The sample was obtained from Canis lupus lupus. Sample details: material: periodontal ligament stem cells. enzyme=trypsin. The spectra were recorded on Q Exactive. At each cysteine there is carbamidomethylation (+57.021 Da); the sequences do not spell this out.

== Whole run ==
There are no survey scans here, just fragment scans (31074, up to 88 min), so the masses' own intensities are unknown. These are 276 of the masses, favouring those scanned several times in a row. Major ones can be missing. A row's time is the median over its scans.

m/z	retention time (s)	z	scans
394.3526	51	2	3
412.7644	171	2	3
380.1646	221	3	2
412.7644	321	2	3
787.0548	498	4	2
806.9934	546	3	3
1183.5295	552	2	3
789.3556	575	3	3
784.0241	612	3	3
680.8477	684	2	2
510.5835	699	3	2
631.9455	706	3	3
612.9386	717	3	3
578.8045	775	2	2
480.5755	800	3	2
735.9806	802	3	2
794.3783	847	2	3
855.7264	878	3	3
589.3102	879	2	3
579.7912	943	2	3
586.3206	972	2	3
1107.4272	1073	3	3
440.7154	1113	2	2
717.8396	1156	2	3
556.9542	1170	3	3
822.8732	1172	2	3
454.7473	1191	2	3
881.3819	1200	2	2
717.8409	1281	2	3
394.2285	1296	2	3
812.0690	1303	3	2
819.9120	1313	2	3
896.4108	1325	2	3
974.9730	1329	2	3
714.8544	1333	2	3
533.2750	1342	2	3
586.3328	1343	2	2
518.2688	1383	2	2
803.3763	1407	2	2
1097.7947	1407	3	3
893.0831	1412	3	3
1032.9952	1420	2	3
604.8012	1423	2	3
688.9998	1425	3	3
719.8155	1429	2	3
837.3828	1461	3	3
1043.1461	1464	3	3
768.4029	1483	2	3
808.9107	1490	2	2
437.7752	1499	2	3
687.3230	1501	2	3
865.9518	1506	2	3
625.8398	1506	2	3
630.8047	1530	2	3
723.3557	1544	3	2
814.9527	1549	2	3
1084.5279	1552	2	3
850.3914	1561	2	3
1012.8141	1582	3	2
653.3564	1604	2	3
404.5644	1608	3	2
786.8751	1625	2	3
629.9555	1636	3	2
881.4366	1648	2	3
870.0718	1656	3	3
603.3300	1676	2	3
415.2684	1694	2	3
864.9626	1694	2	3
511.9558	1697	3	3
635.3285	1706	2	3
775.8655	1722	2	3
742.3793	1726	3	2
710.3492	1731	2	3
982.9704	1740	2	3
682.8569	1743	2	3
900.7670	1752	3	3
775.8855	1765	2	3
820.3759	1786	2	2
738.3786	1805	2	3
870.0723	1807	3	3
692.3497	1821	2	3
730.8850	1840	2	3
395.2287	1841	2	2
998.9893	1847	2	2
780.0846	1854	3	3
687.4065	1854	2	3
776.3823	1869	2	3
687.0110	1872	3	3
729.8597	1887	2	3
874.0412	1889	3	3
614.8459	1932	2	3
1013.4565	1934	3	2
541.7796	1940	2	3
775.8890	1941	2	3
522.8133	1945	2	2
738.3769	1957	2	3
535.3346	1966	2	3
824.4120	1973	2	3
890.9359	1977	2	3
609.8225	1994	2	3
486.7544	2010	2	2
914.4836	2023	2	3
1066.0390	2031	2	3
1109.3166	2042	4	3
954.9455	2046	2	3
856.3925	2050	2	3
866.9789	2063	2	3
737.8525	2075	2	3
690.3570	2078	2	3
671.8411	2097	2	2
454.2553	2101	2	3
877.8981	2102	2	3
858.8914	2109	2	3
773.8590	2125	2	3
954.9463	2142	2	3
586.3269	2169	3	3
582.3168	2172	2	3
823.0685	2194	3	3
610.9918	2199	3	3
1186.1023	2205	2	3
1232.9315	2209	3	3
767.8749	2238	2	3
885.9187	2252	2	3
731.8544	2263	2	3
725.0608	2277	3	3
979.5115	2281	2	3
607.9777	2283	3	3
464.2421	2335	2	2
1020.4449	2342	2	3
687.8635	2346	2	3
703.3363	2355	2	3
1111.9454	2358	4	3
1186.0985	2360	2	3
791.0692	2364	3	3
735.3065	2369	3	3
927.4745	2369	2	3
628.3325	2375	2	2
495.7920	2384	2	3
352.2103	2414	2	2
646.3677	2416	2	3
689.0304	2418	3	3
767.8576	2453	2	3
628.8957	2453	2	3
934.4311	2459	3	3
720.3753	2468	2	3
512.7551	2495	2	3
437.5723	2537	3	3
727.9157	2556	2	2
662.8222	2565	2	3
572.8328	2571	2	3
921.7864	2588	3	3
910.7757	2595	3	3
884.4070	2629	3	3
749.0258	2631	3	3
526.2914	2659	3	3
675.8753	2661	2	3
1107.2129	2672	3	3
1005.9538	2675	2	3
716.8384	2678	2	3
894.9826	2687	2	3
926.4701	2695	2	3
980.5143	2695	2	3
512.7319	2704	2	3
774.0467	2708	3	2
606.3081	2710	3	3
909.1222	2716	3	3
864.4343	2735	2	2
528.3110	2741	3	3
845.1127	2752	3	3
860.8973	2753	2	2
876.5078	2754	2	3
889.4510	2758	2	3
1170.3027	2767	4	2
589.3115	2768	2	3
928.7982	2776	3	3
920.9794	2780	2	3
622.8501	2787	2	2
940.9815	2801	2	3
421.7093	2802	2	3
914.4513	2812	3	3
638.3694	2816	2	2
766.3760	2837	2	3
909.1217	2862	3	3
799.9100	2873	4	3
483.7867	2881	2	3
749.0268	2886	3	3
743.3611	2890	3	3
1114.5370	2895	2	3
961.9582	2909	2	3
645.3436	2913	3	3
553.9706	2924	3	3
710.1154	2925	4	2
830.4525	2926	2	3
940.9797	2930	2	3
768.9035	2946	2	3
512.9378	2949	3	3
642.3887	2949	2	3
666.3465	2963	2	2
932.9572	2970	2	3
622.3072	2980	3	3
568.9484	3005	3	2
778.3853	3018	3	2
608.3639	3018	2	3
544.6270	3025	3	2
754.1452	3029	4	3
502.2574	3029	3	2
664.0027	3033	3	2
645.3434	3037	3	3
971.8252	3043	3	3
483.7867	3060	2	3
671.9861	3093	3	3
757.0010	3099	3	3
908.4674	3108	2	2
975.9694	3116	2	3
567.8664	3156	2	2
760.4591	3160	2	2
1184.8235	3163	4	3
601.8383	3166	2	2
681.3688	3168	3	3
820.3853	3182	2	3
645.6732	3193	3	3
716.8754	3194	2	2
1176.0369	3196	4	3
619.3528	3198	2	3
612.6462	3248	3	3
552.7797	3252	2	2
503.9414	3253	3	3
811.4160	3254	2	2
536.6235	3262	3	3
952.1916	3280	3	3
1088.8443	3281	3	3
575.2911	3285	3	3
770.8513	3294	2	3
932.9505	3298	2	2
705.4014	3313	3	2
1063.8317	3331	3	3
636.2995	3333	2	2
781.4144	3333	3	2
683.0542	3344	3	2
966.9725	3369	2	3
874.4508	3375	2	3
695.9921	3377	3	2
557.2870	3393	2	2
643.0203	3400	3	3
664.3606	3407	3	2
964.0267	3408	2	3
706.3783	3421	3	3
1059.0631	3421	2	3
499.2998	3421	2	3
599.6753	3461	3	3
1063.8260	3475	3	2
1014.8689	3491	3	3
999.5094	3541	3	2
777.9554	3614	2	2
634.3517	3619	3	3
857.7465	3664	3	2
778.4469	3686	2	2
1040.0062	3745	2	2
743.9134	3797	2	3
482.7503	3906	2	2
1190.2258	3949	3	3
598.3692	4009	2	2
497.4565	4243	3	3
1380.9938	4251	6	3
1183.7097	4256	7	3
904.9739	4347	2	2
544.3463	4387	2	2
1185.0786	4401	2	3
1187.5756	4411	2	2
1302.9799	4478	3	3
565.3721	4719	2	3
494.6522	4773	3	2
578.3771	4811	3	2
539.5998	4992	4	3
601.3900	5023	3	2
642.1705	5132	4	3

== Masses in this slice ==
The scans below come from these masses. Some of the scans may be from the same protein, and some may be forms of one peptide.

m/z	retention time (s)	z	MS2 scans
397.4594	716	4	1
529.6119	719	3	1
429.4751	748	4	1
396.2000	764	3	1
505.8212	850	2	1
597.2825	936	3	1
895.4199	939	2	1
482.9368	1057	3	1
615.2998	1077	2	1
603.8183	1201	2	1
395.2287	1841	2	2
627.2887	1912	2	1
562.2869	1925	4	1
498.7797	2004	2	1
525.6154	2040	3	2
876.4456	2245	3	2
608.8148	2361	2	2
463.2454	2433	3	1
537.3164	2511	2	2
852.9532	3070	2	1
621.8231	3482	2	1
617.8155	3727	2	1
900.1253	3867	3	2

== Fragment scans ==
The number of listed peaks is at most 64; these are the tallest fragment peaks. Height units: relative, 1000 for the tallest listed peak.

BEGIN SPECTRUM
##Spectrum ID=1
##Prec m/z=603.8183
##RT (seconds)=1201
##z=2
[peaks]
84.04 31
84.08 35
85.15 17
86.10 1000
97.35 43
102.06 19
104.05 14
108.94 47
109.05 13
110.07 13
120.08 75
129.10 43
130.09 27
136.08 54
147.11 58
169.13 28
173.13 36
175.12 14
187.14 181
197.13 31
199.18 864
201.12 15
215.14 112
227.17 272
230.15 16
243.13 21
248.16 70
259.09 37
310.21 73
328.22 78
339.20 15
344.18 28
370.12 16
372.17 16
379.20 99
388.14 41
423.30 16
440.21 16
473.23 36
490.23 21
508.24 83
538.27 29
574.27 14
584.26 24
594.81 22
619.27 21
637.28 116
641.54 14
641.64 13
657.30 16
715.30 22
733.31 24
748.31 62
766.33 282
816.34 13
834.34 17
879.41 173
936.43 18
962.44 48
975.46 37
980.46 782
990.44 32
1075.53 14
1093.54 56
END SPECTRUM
Best hit: LITLEEEMTK
How sure: 0.99
Other candidates: none
Protein: Protein disulfide-isomerase (P4HB, A0A8C0RUF5)
Peak identities: 84.04 [imm. E-H2O]; 84.08 [imm. K-NH3]; 86.10 [imm. L/I]; 102.06 [imm. E]; 104.05 [imm. M]; 129.10 [y1-H2O]; 130.09 [y1-NH3]; 147.11 [y1]; 187.14 [internal IT-CO]; 197.13 [internal IT-H2O]; 199.18 [a2]; 215.14 [internal IT]; 227.17 [b2]; 230.15 [y2-H2O]; 243.13 [internal LE]; 248.16 [y2]; 259.09 [internal EE]; 310.21 [b3-H2O]; 328.22 [b3]; 344.18 [internal TLE]; 370.12 [internal EEE-H2O]; 372.17 [internal LEE]; 379.20 [y3]; 388.14 [internal EEE]; 423.30 [b4-H2O]; 440.21 [y7(2+)]; 473.23 [internal TLEE]; 490.23 [y4-H2O]; 508.24 [y4]; 538.27 [y9-H2O(2+)]; 594.81 [parent-H2O(2+)]; 619.27 [y5-H2O]; 637.28 [y5]; 748.31 [y6-H2O]; 766.33 [y6]; 879.41 [y7]; 962.44 [y8-H2O]; 980.46 [y8]; 1075.53 [y9-H2O]; 1093.54 [y9]

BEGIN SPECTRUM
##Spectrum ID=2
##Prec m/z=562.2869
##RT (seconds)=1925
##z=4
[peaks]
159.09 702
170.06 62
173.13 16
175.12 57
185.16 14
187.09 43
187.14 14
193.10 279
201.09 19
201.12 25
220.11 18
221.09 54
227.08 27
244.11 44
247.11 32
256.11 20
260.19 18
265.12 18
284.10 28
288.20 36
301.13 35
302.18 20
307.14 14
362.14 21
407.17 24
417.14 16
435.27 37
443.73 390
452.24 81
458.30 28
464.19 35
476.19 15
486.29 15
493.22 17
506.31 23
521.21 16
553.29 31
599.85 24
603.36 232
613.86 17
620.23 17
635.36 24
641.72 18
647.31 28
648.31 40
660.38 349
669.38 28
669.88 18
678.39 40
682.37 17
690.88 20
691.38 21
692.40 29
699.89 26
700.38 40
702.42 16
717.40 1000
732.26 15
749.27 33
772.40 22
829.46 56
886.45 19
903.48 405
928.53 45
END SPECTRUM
Best hit: MDSTANEVEAVK[Carbamyl]VHSFPTLK
How sure: 0.40
Other candidates: none
Protein: Protein disulfide-isomerase (P4HB, A0A8C0RUF5), if the peptide is right
Peak identities: 260.19 [y2]; 417.14 [b4-H2O]; 458.30 [y4]; 599.85 [y10(2+)]; 620.23 [b6]; 635.36 [y11(2+)]; 690.88 [y12-H2O(2+)]; 691.38 [y12-NH3(2+)]; 692.40 [y6]; 699.89 [y12(2+)]; 732.26 [b7-NH3]; 749.27 [b7]; 829.46 [y7]; 928.53 [y8]

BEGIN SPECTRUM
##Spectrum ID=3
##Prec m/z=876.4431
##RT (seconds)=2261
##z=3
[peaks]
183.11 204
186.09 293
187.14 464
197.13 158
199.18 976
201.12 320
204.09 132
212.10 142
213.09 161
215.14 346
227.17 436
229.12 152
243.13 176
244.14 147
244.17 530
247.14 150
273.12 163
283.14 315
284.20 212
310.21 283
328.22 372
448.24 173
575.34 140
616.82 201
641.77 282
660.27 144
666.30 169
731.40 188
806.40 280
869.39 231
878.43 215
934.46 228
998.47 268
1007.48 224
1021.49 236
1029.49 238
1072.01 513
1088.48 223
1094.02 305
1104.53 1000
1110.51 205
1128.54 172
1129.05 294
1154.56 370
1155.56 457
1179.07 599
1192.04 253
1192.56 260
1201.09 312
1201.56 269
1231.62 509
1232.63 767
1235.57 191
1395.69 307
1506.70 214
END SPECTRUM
Best hit: LITLEEEM[Oxidation]T[Formyl]KYKPESTELTAEK
How sure: 0.20
Other candidates: LITLEEEM[Oxidation]TKYKPEST[Formyl]ELTAEK (0.05)
Protein: Protein disulfide-isomerase (P4HB, A0A8C0RUF5), if the peptide is right
Peak identities, taking the likeliest candidate: 199.18 [a2]; 227.17 [b2]; 310.21 [b3-H2O]; 328.22 [b3]; 448.24 [y4]; 616.82 [b10(2+)]; 1007.48 [y9]; 1029.49 [y17(2+)]; 1094.02 [y18(2+)]; 1104.53 [b9]; 1192.04 [y20-H2O(2+)]; 1192.56 [y20-NH3(2+)]; 1201.09 [y20(2+)]; 1232.63 [b10]; 1395.69 [b11]

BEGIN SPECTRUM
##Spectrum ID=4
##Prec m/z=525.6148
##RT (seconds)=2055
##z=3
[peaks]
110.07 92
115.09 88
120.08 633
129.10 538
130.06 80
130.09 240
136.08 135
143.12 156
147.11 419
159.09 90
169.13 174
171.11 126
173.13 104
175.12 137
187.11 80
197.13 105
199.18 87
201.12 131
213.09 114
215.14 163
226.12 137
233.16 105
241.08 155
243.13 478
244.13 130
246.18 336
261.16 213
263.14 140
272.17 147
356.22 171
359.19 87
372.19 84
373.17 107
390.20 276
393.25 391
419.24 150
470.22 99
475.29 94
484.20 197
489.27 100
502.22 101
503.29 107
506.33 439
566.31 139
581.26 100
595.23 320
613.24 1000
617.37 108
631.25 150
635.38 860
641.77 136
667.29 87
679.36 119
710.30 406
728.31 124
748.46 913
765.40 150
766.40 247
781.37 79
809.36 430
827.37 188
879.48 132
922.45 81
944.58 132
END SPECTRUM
Best hit: EEDKEPVIELFVK
How sure: 0.99
Other candidates: none
Protein: Chloride intracellular channel protein (A0A8C0PSU8)
Peak identities: 120.08 [imm. F]; 129.10 [y1-H2O]; 130.09 [y1-NH3]; 147.11 [y1]; 197.13 [y3(2+)]; 215.14 [internal IE-CO]; 233.16 [internal LF-CO]; 241.08 [b2-H2O]; 243.13 [internal IE]; 244.13 [internal DK]; 246.18 [y2]; 261.16 [internal LF]; 356.22 [internal IEL]; 372.19 [internal ELF-H2O]; 373.17 [internal EDK]; 390.20 [internal ELF]; 393.25 [y3]; 470.22 [internal DKEP]; 484.20 [b4-H2O]; 489.27 [internal ELFV]; 502.22 [b4]; 503.29 [internal IELF]; 506.33 [y4]; 613.24 [b5-H2O]; 617.37 [y5-H2O]; 631.25 [b5]; 635.38 [y5]; 710.30 [b6-H2O]; 728.31 [b6]; 748.46 [y6]; 809.36 [b7-H2O]; 827.37 [b7]; 922.45 [b8-H2O]; 944.58 [y8]

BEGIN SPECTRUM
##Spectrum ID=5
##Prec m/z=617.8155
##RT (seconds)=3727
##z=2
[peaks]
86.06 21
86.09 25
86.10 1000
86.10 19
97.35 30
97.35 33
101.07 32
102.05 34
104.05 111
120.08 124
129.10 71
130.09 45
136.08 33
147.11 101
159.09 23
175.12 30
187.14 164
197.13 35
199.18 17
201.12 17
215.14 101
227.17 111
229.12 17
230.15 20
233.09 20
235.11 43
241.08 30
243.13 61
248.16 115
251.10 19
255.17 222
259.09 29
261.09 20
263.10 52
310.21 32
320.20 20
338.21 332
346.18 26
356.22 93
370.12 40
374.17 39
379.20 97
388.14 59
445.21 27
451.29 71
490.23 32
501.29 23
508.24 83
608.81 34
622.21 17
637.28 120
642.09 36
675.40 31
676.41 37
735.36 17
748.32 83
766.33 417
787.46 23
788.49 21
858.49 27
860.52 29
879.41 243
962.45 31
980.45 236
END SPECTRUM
Compared with scan 1, the neutral mass is about 27.99 Da heavier. Recurring here: scan 1's y1, y2, y3, y4, y5, y6, y7 and y8. Shifted by that mass: that scan's b2 to 255.17, b3 to 356.22.
Best hit: [Formyl]-LITLEEEMTK
How sure: 0.85
Other candidates: none
Protein: Protein disulfide-isomerase (P4HB, A0A8C0RUF5)
Peak identities: 86.10 [imm. L/I]; 102.05 [imm. E]; 104.05 [imm. M]; 129.10 [y1-H2O]; 130.09 [y1-NH3]; 147.11 [y1]; 187.14 [internal IT-CO]; 197.13 [internal IT-H2O]; 215.14 [internal IT]; 227.17 [a2]; 230.15 [y2-H2O]; 233.09 [internal MT]; 241.08 [internal EE-H2O]; 243.13 [internal LE]; 248.16 [y2]; 255.17 [b2]; 259.09 [internal EE]; 261.09 [internal EM]; 338.21 [b3-H2O]; 356.22 [b3]; 370.12 [internal EEE-H2O]; 379.20 [y3]; 388.14 [internal EEE]; 451.29 [b4-H2O]; 490.23 [y4-H2O]; 508.24 [y4]; 608.81 [parent-H2O(2+)]; 637.28 [y5]; 748.32 [y6-H2O]; 766.33 [y6]; 879.41 [y7]; 962.45 [y8-H2O]; 980.45 [y8]

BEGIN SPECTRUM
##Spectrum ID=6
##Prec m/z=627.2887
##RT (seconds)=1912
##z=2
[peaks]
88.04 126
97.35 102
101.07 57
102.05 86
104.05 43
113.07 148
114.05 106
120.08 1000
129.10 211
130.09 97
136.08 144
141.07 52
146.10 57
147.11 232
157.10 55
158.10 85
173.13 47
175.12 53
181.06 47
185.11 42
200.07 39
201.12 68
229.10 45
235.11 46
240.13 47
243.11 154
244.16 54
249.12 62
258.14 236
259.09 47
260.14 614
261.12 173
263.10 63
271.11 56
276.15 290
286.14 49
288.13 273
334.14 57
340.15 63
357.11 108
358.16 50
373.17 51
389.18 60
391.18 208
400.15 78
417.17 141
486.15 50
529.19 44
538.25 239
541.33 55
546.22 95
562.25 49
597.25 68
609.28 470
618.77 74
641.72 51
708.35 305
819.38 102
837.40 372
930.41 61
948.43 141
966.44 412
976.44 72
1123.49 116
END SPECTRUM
Best hit: [Delta:H(2)C(2)]-NFEEVAFDEK
How sure: 0.80
Other candidates: none
Protein: Protein disulfide-isomerase (P4HB, A0A8C0RUF5), if the peptide is right
Peak identities: 88.04 [imm. D]; 102.05 [imm. E]; 113.07 [a1]; 120.08 [imm. F]; 129.10 [y1-H2O]; 130.09 [y1-NH3]; 141.07 [b1]; 147.11 [y1]; 235.11 [internal FD-CO]; 258.14 [y2-H2O]; 259.09 [internal EE]; 260.14 [a2]; 263.10 [internal FD]; 271.11 [b2-NH3]; 276.15 [y2]; 288.13 [b2]; 334.14 [internal AFD]; 340.15 [internal EEV-H2O]; 358.16 [internal EEV]; 373.17 [y3-H2O]; 389.18 [a3]; 391.18 [y3]; 400.15 [b3-NH3]; 417.17 [b3]; 529.19 [b4-NH3]; 538.25 [y4]; 546.22 [b4]; 609.28 [y5]; 618.77 [parent-NH3(2+)]; 708.35 [y6]; 819.38 [y7-H2O]; 837.40 [y7]; 948.43 [y8-H2O]; 966.44 [y8]

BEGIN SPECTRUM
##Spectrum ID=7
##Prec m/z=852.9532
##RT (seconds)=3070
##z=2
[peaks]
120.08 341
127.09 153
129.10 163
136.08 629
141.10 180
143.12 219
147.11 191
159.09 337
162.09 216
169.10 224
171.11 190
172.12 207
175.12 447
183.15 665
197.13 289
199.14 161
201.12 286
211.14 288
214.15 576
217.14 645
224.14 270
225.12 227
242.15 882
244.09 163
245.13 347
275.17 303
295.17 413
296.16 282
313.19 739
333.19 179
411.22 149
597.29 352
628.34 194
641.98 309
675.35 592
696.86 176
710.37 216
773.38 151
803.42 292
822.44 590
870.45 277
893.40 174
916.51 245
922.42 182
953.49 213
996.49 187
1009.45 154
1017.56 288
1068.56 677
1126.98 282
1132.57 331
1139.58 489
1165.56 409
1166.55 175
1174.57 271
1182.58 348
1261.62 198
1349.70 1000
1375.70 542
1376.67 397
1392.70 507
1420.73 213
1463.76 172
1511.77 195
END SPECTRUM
Best hit: QLAPIWDK[Carbamyl]LGETYK
How sure: 0.90
Other candidates: none
Protein: Protein disulfide-isomerase (P4HB, A0A8C0RUF5)
Peak identities: 129.10 [y1-H2O]; 136.08 [imm. Y]; 147.11 [y1]; 159.09 [imm. W]; 214.15 [a2]; 224.14 [b2-H2O]; 225.12 [b2-NH3]; 242.15 [b2]; 295.17 [b3-H2O]; 296.16 [b3-NH3]; 313.19 [b3]; 411.22 [y3]; 597.29 [y5]; 696.86 [y11(2+)]; 710.37 [y6]; 996.49 [y8]; 1165.56 [y9-NH3]; 1182.58 [y9]; 1375.70 [y11-NH3]; 1392.70 [y11]; 1463.76 [y12]

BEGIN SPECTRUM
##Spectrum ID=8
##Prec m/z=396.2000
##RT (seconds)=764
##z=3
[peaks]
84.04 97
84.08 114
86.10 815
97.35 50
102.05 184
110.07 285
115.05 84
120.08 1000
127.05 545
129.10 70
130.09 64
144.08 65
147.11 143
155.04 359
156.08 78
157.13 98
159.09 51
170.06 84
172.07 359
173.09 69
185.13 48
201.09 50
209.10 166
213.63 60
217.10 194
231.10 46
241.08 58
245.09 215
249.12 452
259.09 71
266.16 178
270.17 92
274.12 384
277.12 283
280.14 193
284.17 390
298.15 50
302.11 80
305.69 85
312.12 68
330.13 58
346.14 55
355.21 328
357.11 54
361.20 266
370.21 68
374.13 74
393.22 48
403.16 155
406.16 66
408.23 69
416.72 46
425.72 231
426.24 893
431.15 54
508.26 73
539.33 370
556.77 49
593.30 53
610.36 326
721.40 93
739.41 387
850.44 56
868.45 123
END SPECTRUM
Best hit: GNFEEALAAHK
How sure: 0.99
Other candidates: none
Protein: Protein disulfide-isomerase (P4HB, A0A8C0RUF5)
Peak identities: 84.04 [imm. E-H2O]; 84.08 [imm. K-NH3]; 86.10 [imm. L/I]; 102.05 [imm. E]; 110.07 [imm. H]; 120.08 [imm. F]; 129.10 [y1-H2O]; 130.09 [y1-NH3]; 144.08 [a2]; 147.11 [y1]; 155.04 [b2-NH3]; 157.13 [internal AL-CO]; 172.07 [b2]; 173.09 [internal EA-CO]; 185.13 [internal AL]; 201.09 [internal EA]; 209.10 [internal AH]; 213.63 [y4(2+)]; 231.10 [internal EE-CO]; 241.08 [internal EE-H2O]; 249.12 [internal FE-CO]; 259.09 [internal EE]; 266.16 [y2-H2O]; 270.17 [y5(2+)]; 277.12 [internal FE]; 280.14 [internal AAH]; 284.17 [y2]; 302.11 [b3-NH3]; 305.69 [y6(2+)]; 312.12 [internal EEA-H2O]; 330.13 [internal EEA]; 355.21 [y3]; 361.20 [y7-H2O(2+)]; 370.21 [y7(2+)]; 393.22 [internal LAAH]; 406.16 [internal FEE]; 408.23 [y4-H2O]; 425.72 [y8-H2O(2+)]; 426.24 [y4]; 431.15 [b4-NH3]; 508.26 [y9(2+)]; 539.33 [y5]; 556.77 [y10-NH3(2+)]; 610.36 [y6]; 739.41 [y7]; 850.44 [y8-H2O]; 868.45 [y8]

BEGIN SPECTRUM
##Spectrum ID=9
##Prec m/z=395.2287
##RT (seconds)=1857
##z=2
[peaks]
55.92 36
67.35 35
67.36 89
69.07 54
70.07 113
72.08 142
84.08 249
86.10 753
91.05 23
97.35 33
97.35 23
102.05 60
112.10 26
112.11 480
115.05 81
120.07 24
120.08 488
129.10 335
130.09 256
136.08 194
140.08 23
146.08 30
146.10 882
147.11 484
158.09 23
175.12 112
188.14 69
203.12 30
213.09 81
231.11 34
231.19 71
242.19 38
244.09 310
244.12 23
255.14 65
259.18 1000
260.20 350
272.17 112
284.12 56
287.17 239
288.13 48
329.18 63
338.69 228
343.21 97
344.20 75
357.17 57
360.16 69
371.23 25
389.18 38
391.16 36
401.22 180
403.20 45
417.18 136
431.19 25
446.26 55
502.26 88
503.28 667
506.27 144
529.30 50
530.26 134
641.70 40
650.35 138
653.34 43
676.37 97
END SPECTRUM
Best hit: [Delta:H(2)C(2)]-IFGGEIK
How sure: 0.90
Other candidates: none
Protein: Protein disulfide-isomerase (P4HB, A0A8C0RUF5)
Peak identities: 84.08 [imm. K-NH3]; 86.10 [imm. L/I]; 102.05 [imm. E]; 112.11 [a1]; 115.05 [internal GG]; 120.08 [imm. F]; 129.10 [y1-H2O]; 130.09 [y1-NH3]; 147.11 [y1]; 242.19 [y2-H2O]; 244.09 [internal GGE]; 259.18 [a2]; 260.20 [y2]; 287.17 [b2]; 344.20 [b3]; 357.17 [internal GGEI]; 371.23 [y3-H2O]; 391.16 [internal FGGE]; 401.22 [b4]; 446.26 [y4]; 502.26 [a5]; 503.28 [y5]; 530.26 [b5]; 650.35 [y6]

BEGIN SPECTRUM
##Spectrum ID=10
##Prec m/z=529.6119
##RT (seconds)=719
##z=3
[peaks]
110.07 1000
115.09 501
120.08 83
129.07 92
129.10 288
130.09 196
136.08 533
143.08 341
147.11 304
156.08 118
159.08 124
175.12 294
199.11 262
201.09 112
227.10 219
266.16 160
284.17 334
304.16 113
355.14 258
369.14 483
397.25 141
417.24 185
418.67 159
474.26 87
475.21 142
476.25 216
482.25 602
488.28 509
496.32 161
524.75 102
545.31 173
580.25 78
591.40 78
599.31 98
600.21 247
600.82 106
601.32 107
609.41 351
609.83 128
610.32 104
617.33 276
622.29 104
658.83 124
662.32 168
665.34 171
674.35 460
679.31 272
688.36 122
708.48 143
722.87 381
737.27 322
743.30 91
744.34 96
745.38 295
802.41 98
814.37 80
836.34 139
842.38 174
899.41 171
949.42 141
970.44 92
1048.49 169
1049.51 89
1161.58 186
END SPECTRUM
Best hit: AAPEEEDHVLVLHK
How sure: 0.99
Other candidates: none
Protein: Protein disulfide-isomerase (P4HB, A0A8C0RUF5)
Peak identities: 110.07 [imm. H]; 115.09 [a2]; 129.10 [y1-H2O]; 130.09 [y1-NH3]; 143.08 [b2]; 147.11 [y1]; 266.16 [y2-H2O]; 284.17 [y2]; 397.25 [y3]; 482.25 [y12(3+)]; 496.32 [y4]; 545.31 [y9(2+)]; 600.21 [internal PEEED]; 600.82 [y10-H2O(2+)]; 601.32 [y10-NH3(2+)]; 609.41 [y5]; 609.83 [y10(2+)]; 665.34 [y11-H2O(2+)]; 674.35 [y11(2+)]; 708.48 [y6]; 722.87 [y12(2+)]; 737.27 [internal PEEEDH]

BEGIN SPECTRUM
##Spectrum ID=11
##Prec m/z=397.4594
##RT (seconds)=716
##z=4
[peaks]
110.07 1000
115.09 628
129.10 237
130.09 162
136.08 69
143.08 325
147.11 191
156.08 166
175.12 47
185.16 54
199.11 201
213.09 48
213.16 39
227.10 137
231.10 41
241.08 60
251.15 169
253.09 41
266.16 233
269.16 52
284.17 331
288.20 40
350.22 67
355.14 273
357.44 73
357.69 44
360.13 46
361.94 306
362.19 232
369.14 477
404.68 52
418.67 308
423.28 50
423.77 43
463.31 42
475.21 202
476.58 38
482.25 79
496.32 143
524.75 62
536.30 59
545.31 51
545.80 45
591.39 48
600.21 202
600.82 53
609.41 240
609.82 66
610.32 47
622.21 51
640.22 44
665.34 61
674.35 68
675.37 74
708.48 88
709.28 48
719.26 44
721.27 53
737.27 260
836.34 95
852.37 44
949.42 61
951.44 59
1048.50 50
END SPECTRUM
The same neutral mass as scan 10, in a different charge state and at about the same time. Shared peaks include scan 10's y2, y4, y5, y6, y9(2+), y10(2+), y11(2+) and y12(3+).
Best hit: AAPEEEDHVLVLHK
How sure: 0.99
Other candidates: none
Protein: Protein disulfide-isomerase (P4HB, A0A8C0RUF5)
Peak identities: 110.07 [imm. H]; 115.09 [a2]; 129.10 [y1-H2O]; 130.09 [y1-NH3]; 143.08 [b2]; 147.11 [y1]; 185.16 [internal VL-CO]; 199.11 [internal PE-CO]; 213.16 [internal VL]; 227.10 [internal PE]; 251.15 [internal LH]; 253.09 [internal DH]; 266.16 [y2-H2O]; 284.17 [y2]; 350.22 [internal HVL]; 361.94 [y12(4+)]; 362.19 [y12(4+) iso1]; 463.31 [internal LVLH]; 482.25 [y12(3+)]; 496.32 [y4]; 536.30 [y9-H2O(2+)]; 545.31 [y9(2+)]; 600.21 [internal PEEED]; 600.82 [y10-H2O(2+)]; 609.41 [y5]; 609.82 [y10(2+)]; 665.34 [y11-H2O(2+)]; 674.35 [y11(2+)]; 708.48 [y6]; 737.27 [internal PEEEDH]

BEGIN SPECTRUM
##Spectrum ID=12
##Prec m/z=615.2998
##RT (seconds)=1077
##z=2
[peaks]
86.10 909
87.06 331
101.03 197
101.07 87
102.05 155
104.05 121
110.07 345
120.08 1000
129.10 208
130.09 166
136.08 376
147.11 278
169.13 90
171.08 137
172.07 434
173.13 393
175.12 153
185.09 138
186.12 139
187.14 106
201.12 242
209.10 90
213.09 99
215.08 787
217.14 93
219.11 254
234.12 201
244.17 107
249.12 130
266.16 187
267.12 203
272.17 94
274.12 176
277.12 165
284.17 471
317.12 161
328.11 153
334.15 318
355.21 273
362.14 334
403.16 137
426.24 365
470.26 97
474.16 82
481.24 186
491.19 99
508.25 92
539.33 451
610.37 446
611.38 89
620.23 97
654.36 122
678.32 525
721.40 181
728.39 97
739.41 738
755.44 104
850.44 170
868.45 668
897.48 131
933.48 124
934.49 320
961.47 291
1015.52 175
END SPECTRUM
Against scan 8, this peptide measures about 43.01 Da heavier. The peaks in common include scan 8's y1, y2, y3, y4, y5, y6, y7 and y8. Shifted by that mass: scan 8's b2 to 215.08.
Best hit: [Carbamyl]-GNFEEALAAHK
How sure: 0.90
Other candidates: none
Protein: Protein disulfide-isomerase (P4HB, A0A8C0RUF5)
Peak identities: 86.10 [imm. L/I]; 87.06 [imm. N]; 101.03 [b1]; 102.05 [imm. E]; 110.07 [imm. H]; 120.08 [imm. F]; 129.10 [y1-H2O]; 130.09 [y1-NH3]; 147.11 [y1]; 209.10 [internal AH]; 215.08 [b2]; 249.12 [internal FE-CO]; 266.16 [y2-H2O]; 277.12 [internal FE]; 284.17 [y2]; 334.15 [a3]; 355.21 [y3]; 362.14 [b3]; 426.24 [y4]; 474.16 [b4-NH3]; 491.19 [b4]; 539.33 [y5]; 610.37 [y6]; 620.23 [b5]; 721.40 [y7-H2O]; 739.41 [y7]; 850.44 [y8-H2O]; 868.45 [y8]; 1015.52 [y9]

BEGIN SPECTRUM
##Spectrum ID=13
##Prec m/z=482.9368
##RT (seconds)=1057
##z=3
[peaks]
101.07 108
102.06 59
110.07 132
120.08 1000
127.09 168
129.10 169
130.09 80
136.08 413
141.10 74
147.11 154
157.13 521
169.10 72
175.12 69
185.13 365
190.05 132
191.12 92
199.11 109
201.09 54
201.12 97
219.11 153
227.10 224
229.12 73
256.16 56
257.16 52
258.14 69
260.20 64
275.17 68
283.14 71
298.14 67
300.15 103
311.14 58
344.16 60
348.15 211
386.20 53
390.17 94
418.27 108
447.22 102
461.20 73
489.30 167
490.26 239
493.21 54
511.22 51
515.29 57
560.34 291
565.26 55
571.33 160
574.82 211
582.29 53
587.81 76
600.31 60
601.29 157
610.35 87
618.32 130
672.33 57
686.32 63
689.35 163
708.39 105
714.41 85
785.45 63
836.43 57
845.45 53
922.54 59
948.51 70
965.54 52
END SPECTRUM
Best hit: ALAPEYAK[Carbamyl]AAGTLK
How sure: 0.90
Other candidates: none
Protein: Protein disulfide-isomerase (P4HB, A0A8C0RUF5)
Peak identities: 102.06 [imm. E]; 129.10 [y1-H2O]; 130.09 [y1-NH3]; 136.08 [imm. Y]; 147.11 [y1]; 157.13 [a2]; 185.13 [b2]; 201.12 [y4-NH3(2+)]; 256.16 [b3]; 260.20 [y2]; 298.14 [internal APE]; 390.17 [internal PEY]; 418.27 [y4]; 461.20 [internal APEY]; 489.30 [y5]; 560.34 [y6]; 587.81 [y11-NH3(2+)]; 714.41 [y7-NH3]; 785.45 [y8-NH3]; 948.51 [y9-NH3]; 965.54 [y9]

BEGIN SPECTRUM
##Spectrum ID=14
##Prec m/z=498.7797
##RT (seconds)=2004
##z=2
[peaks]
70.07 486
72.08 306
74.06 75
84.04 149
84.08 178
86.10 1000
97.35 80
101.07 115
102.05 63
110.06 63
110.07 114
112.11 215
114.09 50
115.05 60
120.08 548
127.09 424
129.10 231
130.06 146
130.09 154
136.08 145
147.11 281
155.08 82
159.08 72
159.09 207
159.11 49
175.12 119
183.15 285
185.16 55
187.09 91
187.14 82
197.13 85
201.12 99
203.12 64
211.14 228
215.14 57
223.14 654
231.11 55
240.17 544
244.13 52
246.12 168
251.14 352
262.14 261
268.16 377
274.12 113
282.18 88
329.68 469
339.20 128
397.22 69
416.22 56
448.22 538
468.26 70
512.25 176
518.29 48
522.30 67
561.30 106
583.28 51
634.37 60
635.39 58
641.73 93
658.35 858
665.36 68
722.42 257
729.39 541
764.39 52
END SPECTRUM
Best hit: [Delta:H(2)C(2)]-QLAPIWDK
How sure: 0.90
Other candidates: none
Protein: Protein disulfide-isomerase (P4HB, A0A8C0RUF5)
Peak identities: 70.07 [imm. P]; 84.04 [imm. Q-NH3]; 84.08 [imm. K-NH3]; 86.10 [imm. L/I]; 101.07 [imm. Q]; 127.09 [a1]; 129.10 [y1-H2O]; 130.09 [y1-NH3]; 147.11 [y1]; 155.08 [b1]; 159.09 [imm. W]; 183.15 [internal PI-CO]; 211.14 [internal PI]; 240.17 [a2]; 244.13 [y2-H2O]; 251.14 [b2-NH3]; 262.14 [y2]; 268.16 [b2]; 282.18 [internal LAP]; 329.68 [y5(2+)]; 339.20 [b3]; 397.22 [internal PIW]; 448.22 [y3]; 468.26 [internal APIW]; 512.25 [internal PIWD]; 561.30 [y4]; 658.35 [y5]; 729.39 [y6]

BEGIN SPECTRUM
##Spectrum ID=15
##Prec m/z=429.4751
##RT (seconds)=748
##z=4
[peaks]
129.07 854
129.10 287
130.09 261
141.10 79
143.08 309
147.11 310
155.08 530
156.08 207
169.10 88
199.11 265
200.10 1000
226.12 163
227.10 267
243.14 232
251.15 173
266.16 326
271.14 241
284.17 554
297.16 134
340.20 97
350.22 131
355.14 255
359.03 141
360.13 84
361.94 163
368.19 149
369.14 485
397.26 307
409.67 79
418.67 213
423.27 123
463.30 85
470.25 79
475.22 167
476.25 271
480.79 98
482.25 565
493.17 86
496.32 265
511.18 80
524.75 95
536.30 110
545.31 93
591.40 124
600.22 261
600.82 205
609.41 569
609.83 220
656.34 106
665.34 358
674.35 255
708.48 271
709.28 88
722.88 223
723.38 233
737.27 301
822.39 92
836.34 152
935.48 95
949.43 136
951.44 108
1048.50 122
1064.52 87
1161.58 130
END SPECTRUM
Against scan 10, this peptide measures about 128.06 Da heavier. Shared peaks include that scan's y4, y5, y6, y9(2+), y10(2+), y11(2+), y12(2+) and y12(3+). Shifted by that mass: that scan's b2 to 271.14 (b4 here).
Best hit: GAAAPEEEDHVLVLHK
How sure: 0.99
Other candidates: none
Protein: Protein disulfide-isomerase (P4HB, A0A8C0RUF5)
Peak identities: 129.07 [b2]; 129.10 [y1-H2O]; 130.09 [y1-NH3]; 141.10 [internal AP-CO]; 143.08 [internal AA]; 147.11 [y1]; 169.10 [internal AP]; 199.11 [internal PE-CO]; 200.10 [b3]; 227.10 [internal PE]; 243.14 [a4]; 251.15 [internal LH]; 266.16 [y2-H2O]; 271.14 [b4]; 284.17 [y2]; 340.20 [a5]; 350.22 [internal HVL]; 368.19 [b5]; 397.26 [y3]; 423.27 [y7(2+)]; 463.30 [internal LVLH]; 480.79 [y8(2+)]; 482.25 [y12(3+)]; 496.32 [y4]; 511.18 [internal EEDH]; 536.30 [y9-H2O(2+)]; 545.31 [y9(2+)]; 600.22 [internal PEEED]; 600.82 [y10-H2O(2+)]; 609.41 [y5]; 609.83 [y10(2+)]; 665.34 [y11-H2O(2+)]; 674.35 [y11(2+)]; 708.48 [y6]; 722.88 [y12(2+)]; 723.38 [y12(2+) iso1]; 737.27 [internal PEEEDH]

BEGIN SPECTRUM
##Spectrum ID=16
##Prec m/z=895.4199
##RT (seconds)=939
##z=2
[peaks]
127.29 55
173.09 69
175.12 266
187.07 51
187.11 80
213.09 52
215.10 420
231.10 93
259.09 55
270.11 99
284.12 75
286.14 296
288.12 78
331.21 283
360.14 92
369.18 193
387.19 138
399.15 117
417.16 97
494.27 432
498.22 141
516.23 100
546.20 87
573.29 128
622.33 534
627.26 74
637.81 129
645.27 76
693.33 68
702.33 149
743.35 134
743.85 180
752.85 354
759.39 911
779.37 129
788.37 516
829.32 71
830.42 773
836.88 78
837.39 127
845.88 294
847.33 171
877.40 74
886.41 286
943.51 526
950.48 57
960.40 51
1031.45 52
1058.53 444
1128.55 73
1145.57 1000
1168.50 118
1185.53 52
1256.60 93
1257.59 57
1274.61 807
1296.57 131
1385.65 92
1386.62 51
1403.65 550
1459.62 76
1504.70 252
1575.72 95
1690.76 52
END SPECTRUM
Best hit: VDATEESDLAHQYGVR
How sure: 0.99
Other candidates: none
Protein: a variant or close relative of Protein disulfide-isomerase (P4HB, A0A8C0RUF5)
Peak identities: 173.09 [internal AT]; 175.12 [y1]; 187.07 [internal DA]; 187.11 [a2]; 213.09 [internal TE-H2O]; 215.10 [b2]; 231.10 [internal TE]; 259.09 [internal EE]; 270.11 [internal DAT-H2O]; 286.14 [b3]; 288.12 [internal DAT]; 331.21 [y3]; 360.14 [internal TEE]; 369.18 [b4-H2O]; 387.19 [b4]; 417.16 [internal DATE]; 494.27 [y4]; 498.22 [b5-H2O]; 516.23 [b5]; 573.29 [y10(2+)]; 622.33 [y5]; 627.26 [b6-H2O]; 637.81 [y11(2+)]; 645.27 [b6]; 693.33 [y12-H2O(2+)]; 702.33 [y12(2+)]; 743.85 [y13-H2O(2+)]; 752.85 [y13(2+)]; 759.39 [y6]; 779.37 [y14-H2O(2+)]; 788.37 [y14(2+)]; 829.32 [b8-H2O]; 830.42 [y7]; 836.88 [y15-H2O(2+)]; 845.88 [y15(2+)]; 847.33 [b8]; 886.41 [parent-H2O(2+)]; 943.51 [y8]; 960.40 [b9]; 1031.45 [b10]; 1058.53 [y9]; 1128.55 [y10-NH3]; 1145.57 [y10]; 1168.50 [b11]; 1256.60 [y11-H2O]; 1257.59 [y11-NH3]; 1274.61 [y11]; 1296.57 [b12]; 1385.65 [y12-H2O]; 1386.62 [y12-NH3]; 1403.65 [y12]; 1459.62 [b13]; 1504.70 [y13]; 1575.72 [y14]; 1690.76 [y15]

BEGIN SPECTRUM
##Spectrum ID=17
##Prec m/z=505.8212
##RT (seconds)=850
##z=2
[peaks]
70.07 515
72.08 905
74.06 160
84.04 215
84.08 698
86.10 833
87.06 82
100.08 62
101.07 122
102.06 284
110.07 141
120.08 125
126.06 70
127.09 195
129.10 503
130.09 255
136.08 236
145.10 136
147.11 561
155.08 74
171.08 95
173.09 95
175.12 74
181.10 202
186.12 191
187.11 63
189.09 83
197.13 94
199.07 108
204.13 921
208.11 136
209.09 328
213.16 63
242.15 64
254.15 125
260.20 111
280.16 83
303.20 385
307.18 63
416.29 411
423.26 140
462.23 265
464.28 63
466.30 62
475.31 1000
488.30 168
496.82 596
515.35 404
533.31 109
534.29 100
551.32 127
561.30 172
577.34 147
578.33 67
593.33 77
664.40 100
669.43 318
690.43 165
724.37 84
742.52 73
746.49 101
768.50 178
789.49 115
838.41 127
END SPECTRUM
Best hit: QPVK[Carbamyl]VLVGK
How sure: 0.90
Other candidates: none
Protein: Protein disulfide-isomerase (P4HB, A0A8C0RUF5)
Peak identities: 70.07 [imm. P]; 72.08 [imm. V]; 84.04 [imm. Q-NH3]; 84.08 [imm. K-NH3]; 86.10 [imm. L/I]; 101.07 [a1]; 129.10 [y1-H2O]; 130.09 [y1-NH3]; 147.11 [y1]; 186.12 [y2-H2O]; 187.11 [y2-NH3]; 197.13 [internal PV]; 204.13 [y2]; 208.11 [b2-H2O]; 209.09 [b2-NH3]; 213.16 [internal VL]; 303.20 [y3]; 307.18 [b3-H2O]; 416.29 [y4]; 496.82 [parent-H2O(2+)]; 515.35 [y5]; 577.34 [b5-H2O]; 578.33 [b5-NH3]; 669.43 [y6-NH3]; 690.43 [b6-H2O]; 768.50 [y7-NH3]; 789.49 [b7-H2O]

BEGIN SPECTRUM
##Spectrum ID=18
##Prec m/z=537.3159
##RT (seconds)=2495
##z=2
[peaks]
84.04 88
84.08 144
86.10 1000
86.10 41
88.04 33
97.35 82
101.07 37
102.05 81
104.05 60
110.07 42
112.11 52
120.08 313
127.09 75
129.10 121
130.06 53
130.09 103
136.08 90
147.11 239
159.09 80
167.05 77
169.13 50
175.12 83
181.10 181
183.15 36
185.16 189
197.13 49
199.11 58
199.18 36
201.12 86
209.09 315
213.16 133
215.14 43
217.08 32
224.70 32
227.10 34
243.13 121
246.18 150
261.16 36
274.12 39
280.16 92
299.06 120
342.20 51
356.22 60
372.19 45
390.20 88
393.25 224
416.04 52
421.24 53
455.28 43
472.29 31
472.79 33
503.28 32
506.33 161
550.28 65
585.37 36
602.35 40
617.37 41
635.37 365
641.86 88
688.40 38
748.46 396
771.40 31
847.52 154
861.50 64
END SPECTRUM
Against scan 4, the neutral mass is about 501.21 Da lighter. The peaks in common include that scan's y1, y2, y3, y4, y5 and y6. Shifted by that mass: that scan's b6 to 227.10 (b2 here).
Best hit: EPVIELFVK
How sure: 0.99
Other candidates: none
Protein: Chloride intracellular channel protein (A0A8C0PSU8)
Peak identities: 84.04 [imm. E-H2O]; 84.08 [imm. K-NH3]; 86.10 [imm. L/I]; 102.05 [a1]; 120.08 [imm. F]; 129.10 [y1-H2O]; 130.09 [y1-NH3]; 147.11 [y1]; 169.13 [internal PV-CO]; 185.16 [internal VI-CO]; 197.13 [internal PV]; 199.11 [a2]; 209.09 [b2-H2O]; 213.16 [internal VI]; 215.14 [internal IE-CO]; 227.10 [b2]; 243.13 [internal IE]; 246.18 [y2]; 261.16 [internal LF]; 342.20 [internal VIE]; 356.22 [internal IEL]; 372.19 [internal ELF-H2O]; 390.20 [internal ELF]; 393.25 [y3]; 421.24 [b4-H2O]; 455.28 [internal VIEL]; 503.28 [internal IELF]; 506.33 [y4]; 550.28 [b5-H2O]; 617.37 [y5-H2O]; 635.37 [y5]; 748.46 [y6]; 847.52 [y7]

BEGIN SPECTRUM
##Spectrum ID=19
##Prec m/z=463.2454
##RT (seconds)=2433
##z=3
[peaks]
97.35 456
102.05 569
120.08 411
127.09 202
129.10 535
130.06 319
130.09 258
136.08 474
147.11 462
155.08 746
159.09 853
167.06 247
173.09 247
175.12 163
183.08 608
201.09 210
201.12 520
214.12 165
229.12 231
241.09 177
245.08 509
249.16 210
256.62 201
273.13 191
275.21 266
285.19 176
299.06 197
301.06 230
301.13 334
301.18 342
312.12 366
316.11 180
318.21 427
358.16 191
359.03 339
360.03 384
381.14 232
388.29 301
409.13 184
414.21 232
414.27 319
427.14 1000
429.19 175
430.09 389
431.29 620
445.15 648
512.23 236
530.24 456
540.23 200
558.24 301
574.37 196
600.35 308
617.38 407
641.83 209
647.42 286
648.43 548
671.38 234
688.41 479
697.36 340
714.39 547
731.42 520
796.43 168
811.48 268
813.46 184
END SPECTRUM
Best hit: EAEDIVNWLK[Carbamyl]K
How sure: 0.90
Other candidates: none
Protein: Protein disulfide-isomerase (P4HB, A0A8C0RUF5)
Peak identities: 102.05 [a1]; 129.10 [y1-H2O]; 130.09 [y1-NH3]; 147.11 [y1]; 159.09 [imm. W]; 173.09 [a2]; 183.08 [b2-H2O]; 201.09 [b2]; 201.12 [internal DI-CO]; 214.12 [internal VN]; 229.12 [internal DI]; 245.08 [internal ED]; 273.13 [internal NW-CO]; 285.19 [internal LK[Carbamyl]]; 301.13 [internal NW]; 301.18 [y2-NH3]; 312.12 [b3-H2O]; 316.11 [internal AED]; 318.21 [y2]; 358.16 [internal EDI]; 414.21 [internal NWL]; 414.27 [y3-NH3]; 427.14 [b4-H2O]; 429.19 [internal AEDI]; 431.29 [y3]; 445.15 [b4]; 530.24 [a5]; 540.23 [b5-H2O]; 558.24 [b5]; 600.35 [y4-NH3]; 617.38 [y4]; 714.39 [y5-NH3]; 731.42 [y5]; 813.46 [y6-NH3]

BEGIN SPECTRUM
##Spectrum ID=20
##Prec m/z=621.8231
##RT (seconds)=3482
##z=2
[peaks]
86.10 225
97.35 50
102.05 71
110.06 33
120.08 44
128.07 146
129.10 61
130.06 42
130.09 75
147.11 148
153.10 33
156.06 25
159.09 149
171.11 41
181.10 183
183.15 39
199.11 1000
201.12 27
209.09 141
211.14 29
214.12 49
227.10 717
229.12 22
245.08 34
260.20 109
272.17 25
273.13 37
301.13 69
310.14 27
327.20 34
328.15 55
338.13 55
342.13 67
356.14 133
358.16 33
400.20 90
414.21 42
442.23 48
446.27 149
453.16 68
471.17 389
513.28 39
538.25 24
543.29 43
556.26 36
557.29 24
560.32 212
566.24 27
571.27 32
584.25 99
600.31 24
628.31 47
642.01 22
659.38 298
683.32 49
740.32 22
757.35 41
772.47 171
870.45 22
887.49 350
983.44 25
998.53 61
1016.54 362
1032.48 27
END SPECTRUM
Best hit: [Delta:H(2)C(2)]-EAEDIVNWLK
How sure: 0.85
Other candidates: none
Protein: Protein disulfide-isomerase (P4HB, A0A8C0RUF5)
Peak identities: 86.10 [imm. L/I]; 102.05 [imm. E]; 128.07 [a1]; 129.10 [y1-H2O]; 130.09 [y1-NH3]; 147.11 [y1]; 156.06 [b1]; 159.09 [imm. W]; 199.11 [a2]; 201.12 [internal DI-CO]; 209.09 [b2-H2O]; 214.12 [internal VN]; 227.10 [b2]; 229.12 [internal DI]; 245.08 [internal ED]; 260.20 [y2]; 273.13 [internal NW-CO]; 301.13 [internal NW]; 327.20 [internal IVN]; 328.15 [a3]; 338.13 [b3-H2O]; 356.14 [b3]; 358.16 [internal EDI]; 400.20 [internal VNW]; 414.21 [internal NWL]; 442.23 [internal DIVN]; 446.27 [y3]; 453.16 [b4-H2O]; 471.17 [b4]; 513.28 [internal IVNW]; 543.29 [y4-NH3]; 556.26 [a5]; 560.32 [y4]; 566.24 [b5-H2O]; 584.25 [b5]; 659.38 [y5]; 683.32 [b6]; 772.47 [y6]; 887.49 [y7]; 983.44 [b8]; 998.53 [y8-H2O]; 1016.54 [y8]

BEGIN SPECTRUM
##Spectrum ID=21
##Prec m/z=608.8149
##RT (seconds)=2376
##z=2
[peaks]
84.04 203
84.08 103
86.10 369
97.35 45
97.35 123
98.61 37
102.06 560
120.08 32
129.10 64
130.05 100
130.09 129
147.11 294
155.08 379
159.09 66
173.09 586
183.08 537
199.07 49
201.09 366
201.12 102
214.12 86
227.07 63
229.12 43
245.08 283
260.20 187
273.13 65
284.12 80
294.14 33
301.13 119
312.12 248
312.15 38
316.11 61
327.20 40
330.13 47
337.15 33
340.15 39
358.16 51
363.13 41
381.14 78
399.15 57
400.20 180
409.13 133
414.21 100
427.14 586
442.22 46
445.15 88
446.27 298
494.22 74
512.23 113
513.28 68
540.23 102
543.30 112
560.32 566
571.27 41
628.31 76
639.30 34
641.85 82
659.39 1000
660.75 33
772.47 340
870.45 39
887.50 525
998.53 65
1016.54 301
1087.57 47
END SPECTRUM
Against scan 20, the neutral mass is about 26.02 Da lighter. Shared peaks include scan 20's y1, y2, y3, y4, y5, y6, y7 and y8. Moved by the same mass: that scan's b2 to 201.09, b3 to 330.13, b4 to 445.15.
Best hit: EAEDIVNWLK
How sure: 0.99
Other candidates: none
Protein: Protein disulfide-isomerase (P4HB, A0A8C0RUF5)
Peak identities: 84.04 [imm. E-H2O]; 84.08 [imm. K-NH3]; 86.10 [imm. L/I]; 102.06 [a1]; 129.10 [y1-H2O]; 130.09 [y1-NH3]; 147.11 [y1]; 159.09 [imm. W]; 173.09 [a2]; 183.08 [b2-H2O]; 201.09 [b2]; 201.12 [internal DI-CO]; 214.12 [internal VN]; 227.07 [internal ED-H2O]; 229.12 [internal DI]; 245.08 [internal ED]; 260.20 [y2]; 273.13 [internal NW-CO]; 301.13 [internal NW]; 312.12 [b3-H2O]; 316.11 [internal AED]; 327.20 [internal IVN]; 330.13 [b3]; 340.15 [internal EDI-H2O]; 358.16 [internal EDI]; 400.20 [internal VNW]; 414.21 [internal NWL]; 427.14 [b4-H2O]; 445.15 [b4]; 446.27 [y3]; 513.28 [internal IVNW]; 540.23 [b5-H2O]; 543.30 [y4-NH3]; 560.32 [y4]; 639.30 [b6-H2O]; 659.39 [y5]; 772.47 [y6]; 887.50 [y7]; 998.53 [y8-H2O]; 1016.54 [y8]; 1087.57 [y9]

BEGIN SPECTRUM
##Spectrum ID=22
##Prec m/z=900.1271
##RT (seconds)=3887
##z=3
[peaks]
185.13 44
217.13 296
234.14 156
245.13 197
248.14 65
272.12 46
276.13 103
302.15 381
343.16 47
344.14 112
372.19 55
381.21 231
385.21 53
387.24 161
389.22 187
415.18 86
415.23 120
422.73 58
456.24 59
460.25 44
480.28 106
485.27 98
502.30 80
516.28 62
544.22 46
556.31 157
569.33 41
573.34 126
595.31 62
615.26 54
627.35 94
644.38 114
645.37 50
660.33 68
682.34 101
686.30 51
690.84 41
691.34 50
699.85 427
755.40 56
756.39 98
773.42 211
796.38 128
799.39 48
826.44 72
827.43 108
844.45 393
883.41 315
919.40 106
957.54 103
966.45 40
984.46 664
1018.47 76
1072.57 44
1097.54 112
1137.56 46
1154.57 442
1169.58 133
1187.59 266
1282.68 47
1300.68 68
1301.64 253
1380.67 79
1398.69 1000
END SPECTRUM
Best hit: QFLLAAEAIDDIPFGITSNSDVFSK
How sure: 0.99
Other candidates: none
Protein: Protein disulfide-isomerase (P4HB, A0A8C0RUF5)
Peak identities: 185.13 [internal LA]; 217.13 [internal PF-CO]; 234.14 [y2]; 245.13 [internal PF]; 248.14 [a2]; 272.12 [internal AAE]; 276.13 [b2]; 302.15 [internal PFG]; 343.16 [internal AAEA]; 344.14 [internal IDD]; 372.19 [b3-NH3]; 381.21 [y3]; 385.21 [internal LAAE]; 389.22 [b3]; 415.18 [internal AIDD]; 415.23 [internal IPFG]; 480.28 [y4]; 485.27 [b4-NH3]; 502.30 [b4]; 516.28 [internal PFGIT]; 556.31 [b5-NH3]; 573.34 [b5]; 595.31 [y5]; 627.35 [b6-NH3]; 644.38 [b6]; 682.34 [y6]; 690.84 [y13-H2O(2+)]; 691.34 [y13-NH3(2+)]; 699.85 [y13(2+)]; 755.40 [b7-H2O]; 756.39 [y14(2+)]; 773.42 [b7]; 796.38 [y7]; 826.44 [b8-H2O]; 827.43 [b8-NH3]; 844.45 [b8]; 883.41 [y8]; 957.54 [b9]; 966.45 [y9-H2O]; 984.46 [y9]; 1072.57 [b10]; 1097.54 [y10]; 1154.57 [y11]; 1169.58 [b11-H2O]; 1187.59 [b11]; 1300.68 [b12]; 1301.64 [y12]; 1380.67 [y13-H2O]; 1398.69 [y13]

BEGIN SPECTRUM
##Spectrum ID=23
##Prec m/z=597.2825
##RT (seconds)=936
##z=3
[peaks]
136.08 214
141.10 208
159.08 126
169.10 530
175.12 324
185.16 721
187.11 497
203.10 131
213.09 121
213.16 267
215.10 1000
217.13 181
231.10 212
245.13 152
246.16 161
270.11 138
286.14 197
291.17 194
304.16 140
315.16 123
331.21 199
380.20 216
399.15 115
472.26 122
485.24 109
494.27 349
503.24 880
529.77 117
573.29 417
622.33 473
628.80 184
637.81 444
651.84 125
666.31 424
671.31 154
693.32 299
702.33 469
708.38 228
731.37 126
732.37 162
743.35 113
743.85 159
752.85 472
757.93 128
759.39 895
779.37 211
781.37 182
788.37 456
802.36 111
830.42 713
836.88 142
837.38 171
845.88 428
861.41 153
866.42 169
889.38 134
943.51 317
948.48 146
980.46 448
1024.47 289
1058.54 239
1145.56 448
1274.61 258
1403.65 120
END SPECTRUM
The same neutral mass as scan 16, in a different charge state and at about the same time. The peaks in common include that scan's y10(2+), y11, y11(2+), y12, y12(2+), y13(2+), y14(2+) and y15(2+).
Best hit: VDATEESDLAHQYGVR
How sure: 0.99
Other candidates: none
Protein: a variant or close relative of Protein disulfide-isomerase (P4HB, A0A8C0RUF5)
Peak identities: 136.08 [imm. Y]; 175.12 [y1]; 187.11 [a2]; 203.10 [internal TE-CO]; 213.09 [internal TE-H2O]; 215.10 [b2]; 231.10 [internal TE]; 286.14 [b3]; 331.21 [y3]; 380.20 [y6(2+)]; 472.26 [y8(2+)]; 494.27 [y4]; 529.77 [y9(2+)]; 573.29 [y10(2+)]; 622.33 [y5]; 628.80 [y11-H2O(2+)]; 637.81 [y11(2+)]; 693.32 [y12-H2O(2+)]; 702.33 [y12(2+)]; 743.85 [y13-H2O(2+)]; 752.85 [y13(2+)]; 759.39 [y6]; 779.37 [y14-H2O(2+)]; 788.37 [y14(2+)]; 830.42 [y7]; 836.88 [y15-H2O(2+)]; 837.38 [y15-H2O(2+) iso1]; 845.88 [y15(2+)]; 943.51 [y8]; 1058.54 [y9]; 1145.56 [y10]; 1274.61 [y11]; 1403.65 [y12]

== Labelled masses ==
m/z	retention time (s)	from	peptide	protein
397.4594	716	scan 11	AAPEEEDHVLVLHK	P4HB
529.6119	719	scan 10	AAPEEEDHVLVLHK	P4HB
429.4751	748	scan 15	GAAAPEEEDHVLVLHK	P4HB
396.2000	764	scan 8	GNFEEALAAHK	P4HB
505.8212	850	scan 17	QPVK[Carbamyl]VLVGK	P4HB
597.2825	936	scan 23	VDATEESDLAHQYGVR	a variant or close relative of P4HB
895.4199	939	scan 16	VDATEESDLAHQYGVR	a variant or close relative of P4HB
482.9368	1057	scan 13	ALAPEYAK[Carbamyl]AAGTLK	P4HB
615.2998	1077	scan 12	[Carbamyl]-GNFEEALAAHK	P4HB
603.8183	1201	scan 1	LITLEEEMTK	P4HB
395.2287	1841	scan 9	[Delta:H(2)C(2)]-IFGGEIK	P4HB
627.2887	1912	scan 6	[Delta:H(2)C(2)]-NFEEVAFDEK (uncertain)	P4HB, if the peptide is right
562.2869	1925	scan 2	MDSTANEVEAVK[Carbamyl]VHSFPTLK (only a guess)	P4HB, if the peptide is right
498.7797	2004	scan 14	[Delta:H(2)C(2)]-QLAPIWDK	P4HB
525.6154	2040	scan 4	EEDKEPVIELFVK	Chloride intracellular channel protein (A0A8C0PSU8)
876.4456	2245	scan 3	LITLEEEM[Oxidation]T[Formyl]KYKPESTELTAEK (only a guess)	P4HB, if the peptide is right
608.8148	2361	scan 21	EAEDIVNWLK	P4HB
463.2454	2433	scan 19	EAEDIVNWLK[Carbamyl]K	P4HB
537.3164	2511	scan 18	EPVIELFVK	Chloride intracellular channel protein (A0A8C0PSU8)
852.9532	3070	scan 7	QLAPIWDK[Carbamyl]LGETYK	P4HB
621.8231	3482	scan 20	[Delta:H(2)C(2)]-EAEDIVNWLK	P4HB
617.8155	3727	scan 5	[Formyl]-LITLEEEMTK	P4HB
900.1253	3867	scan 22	QFLLAAEAIDDIPFGITSNSDVFSK	P4HB

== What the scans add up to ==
- Scans 1, 5, 7, 8, 9, 10, 11, 12, 13, 14, 15, 16, 17, 19, 20, 21, 22 and 23: 13 peptides of Protein disulfide-isomerase (P4HB, A0A8C0RUF5) or of its close relatives. Scans 2, 3 and 6 may belong here too.
- Scans 4 and 18: 2 peptides of Chloride intracellular channel protein (A0A8C0PSU8). These scans cover residues 137-149 of its 378 residues.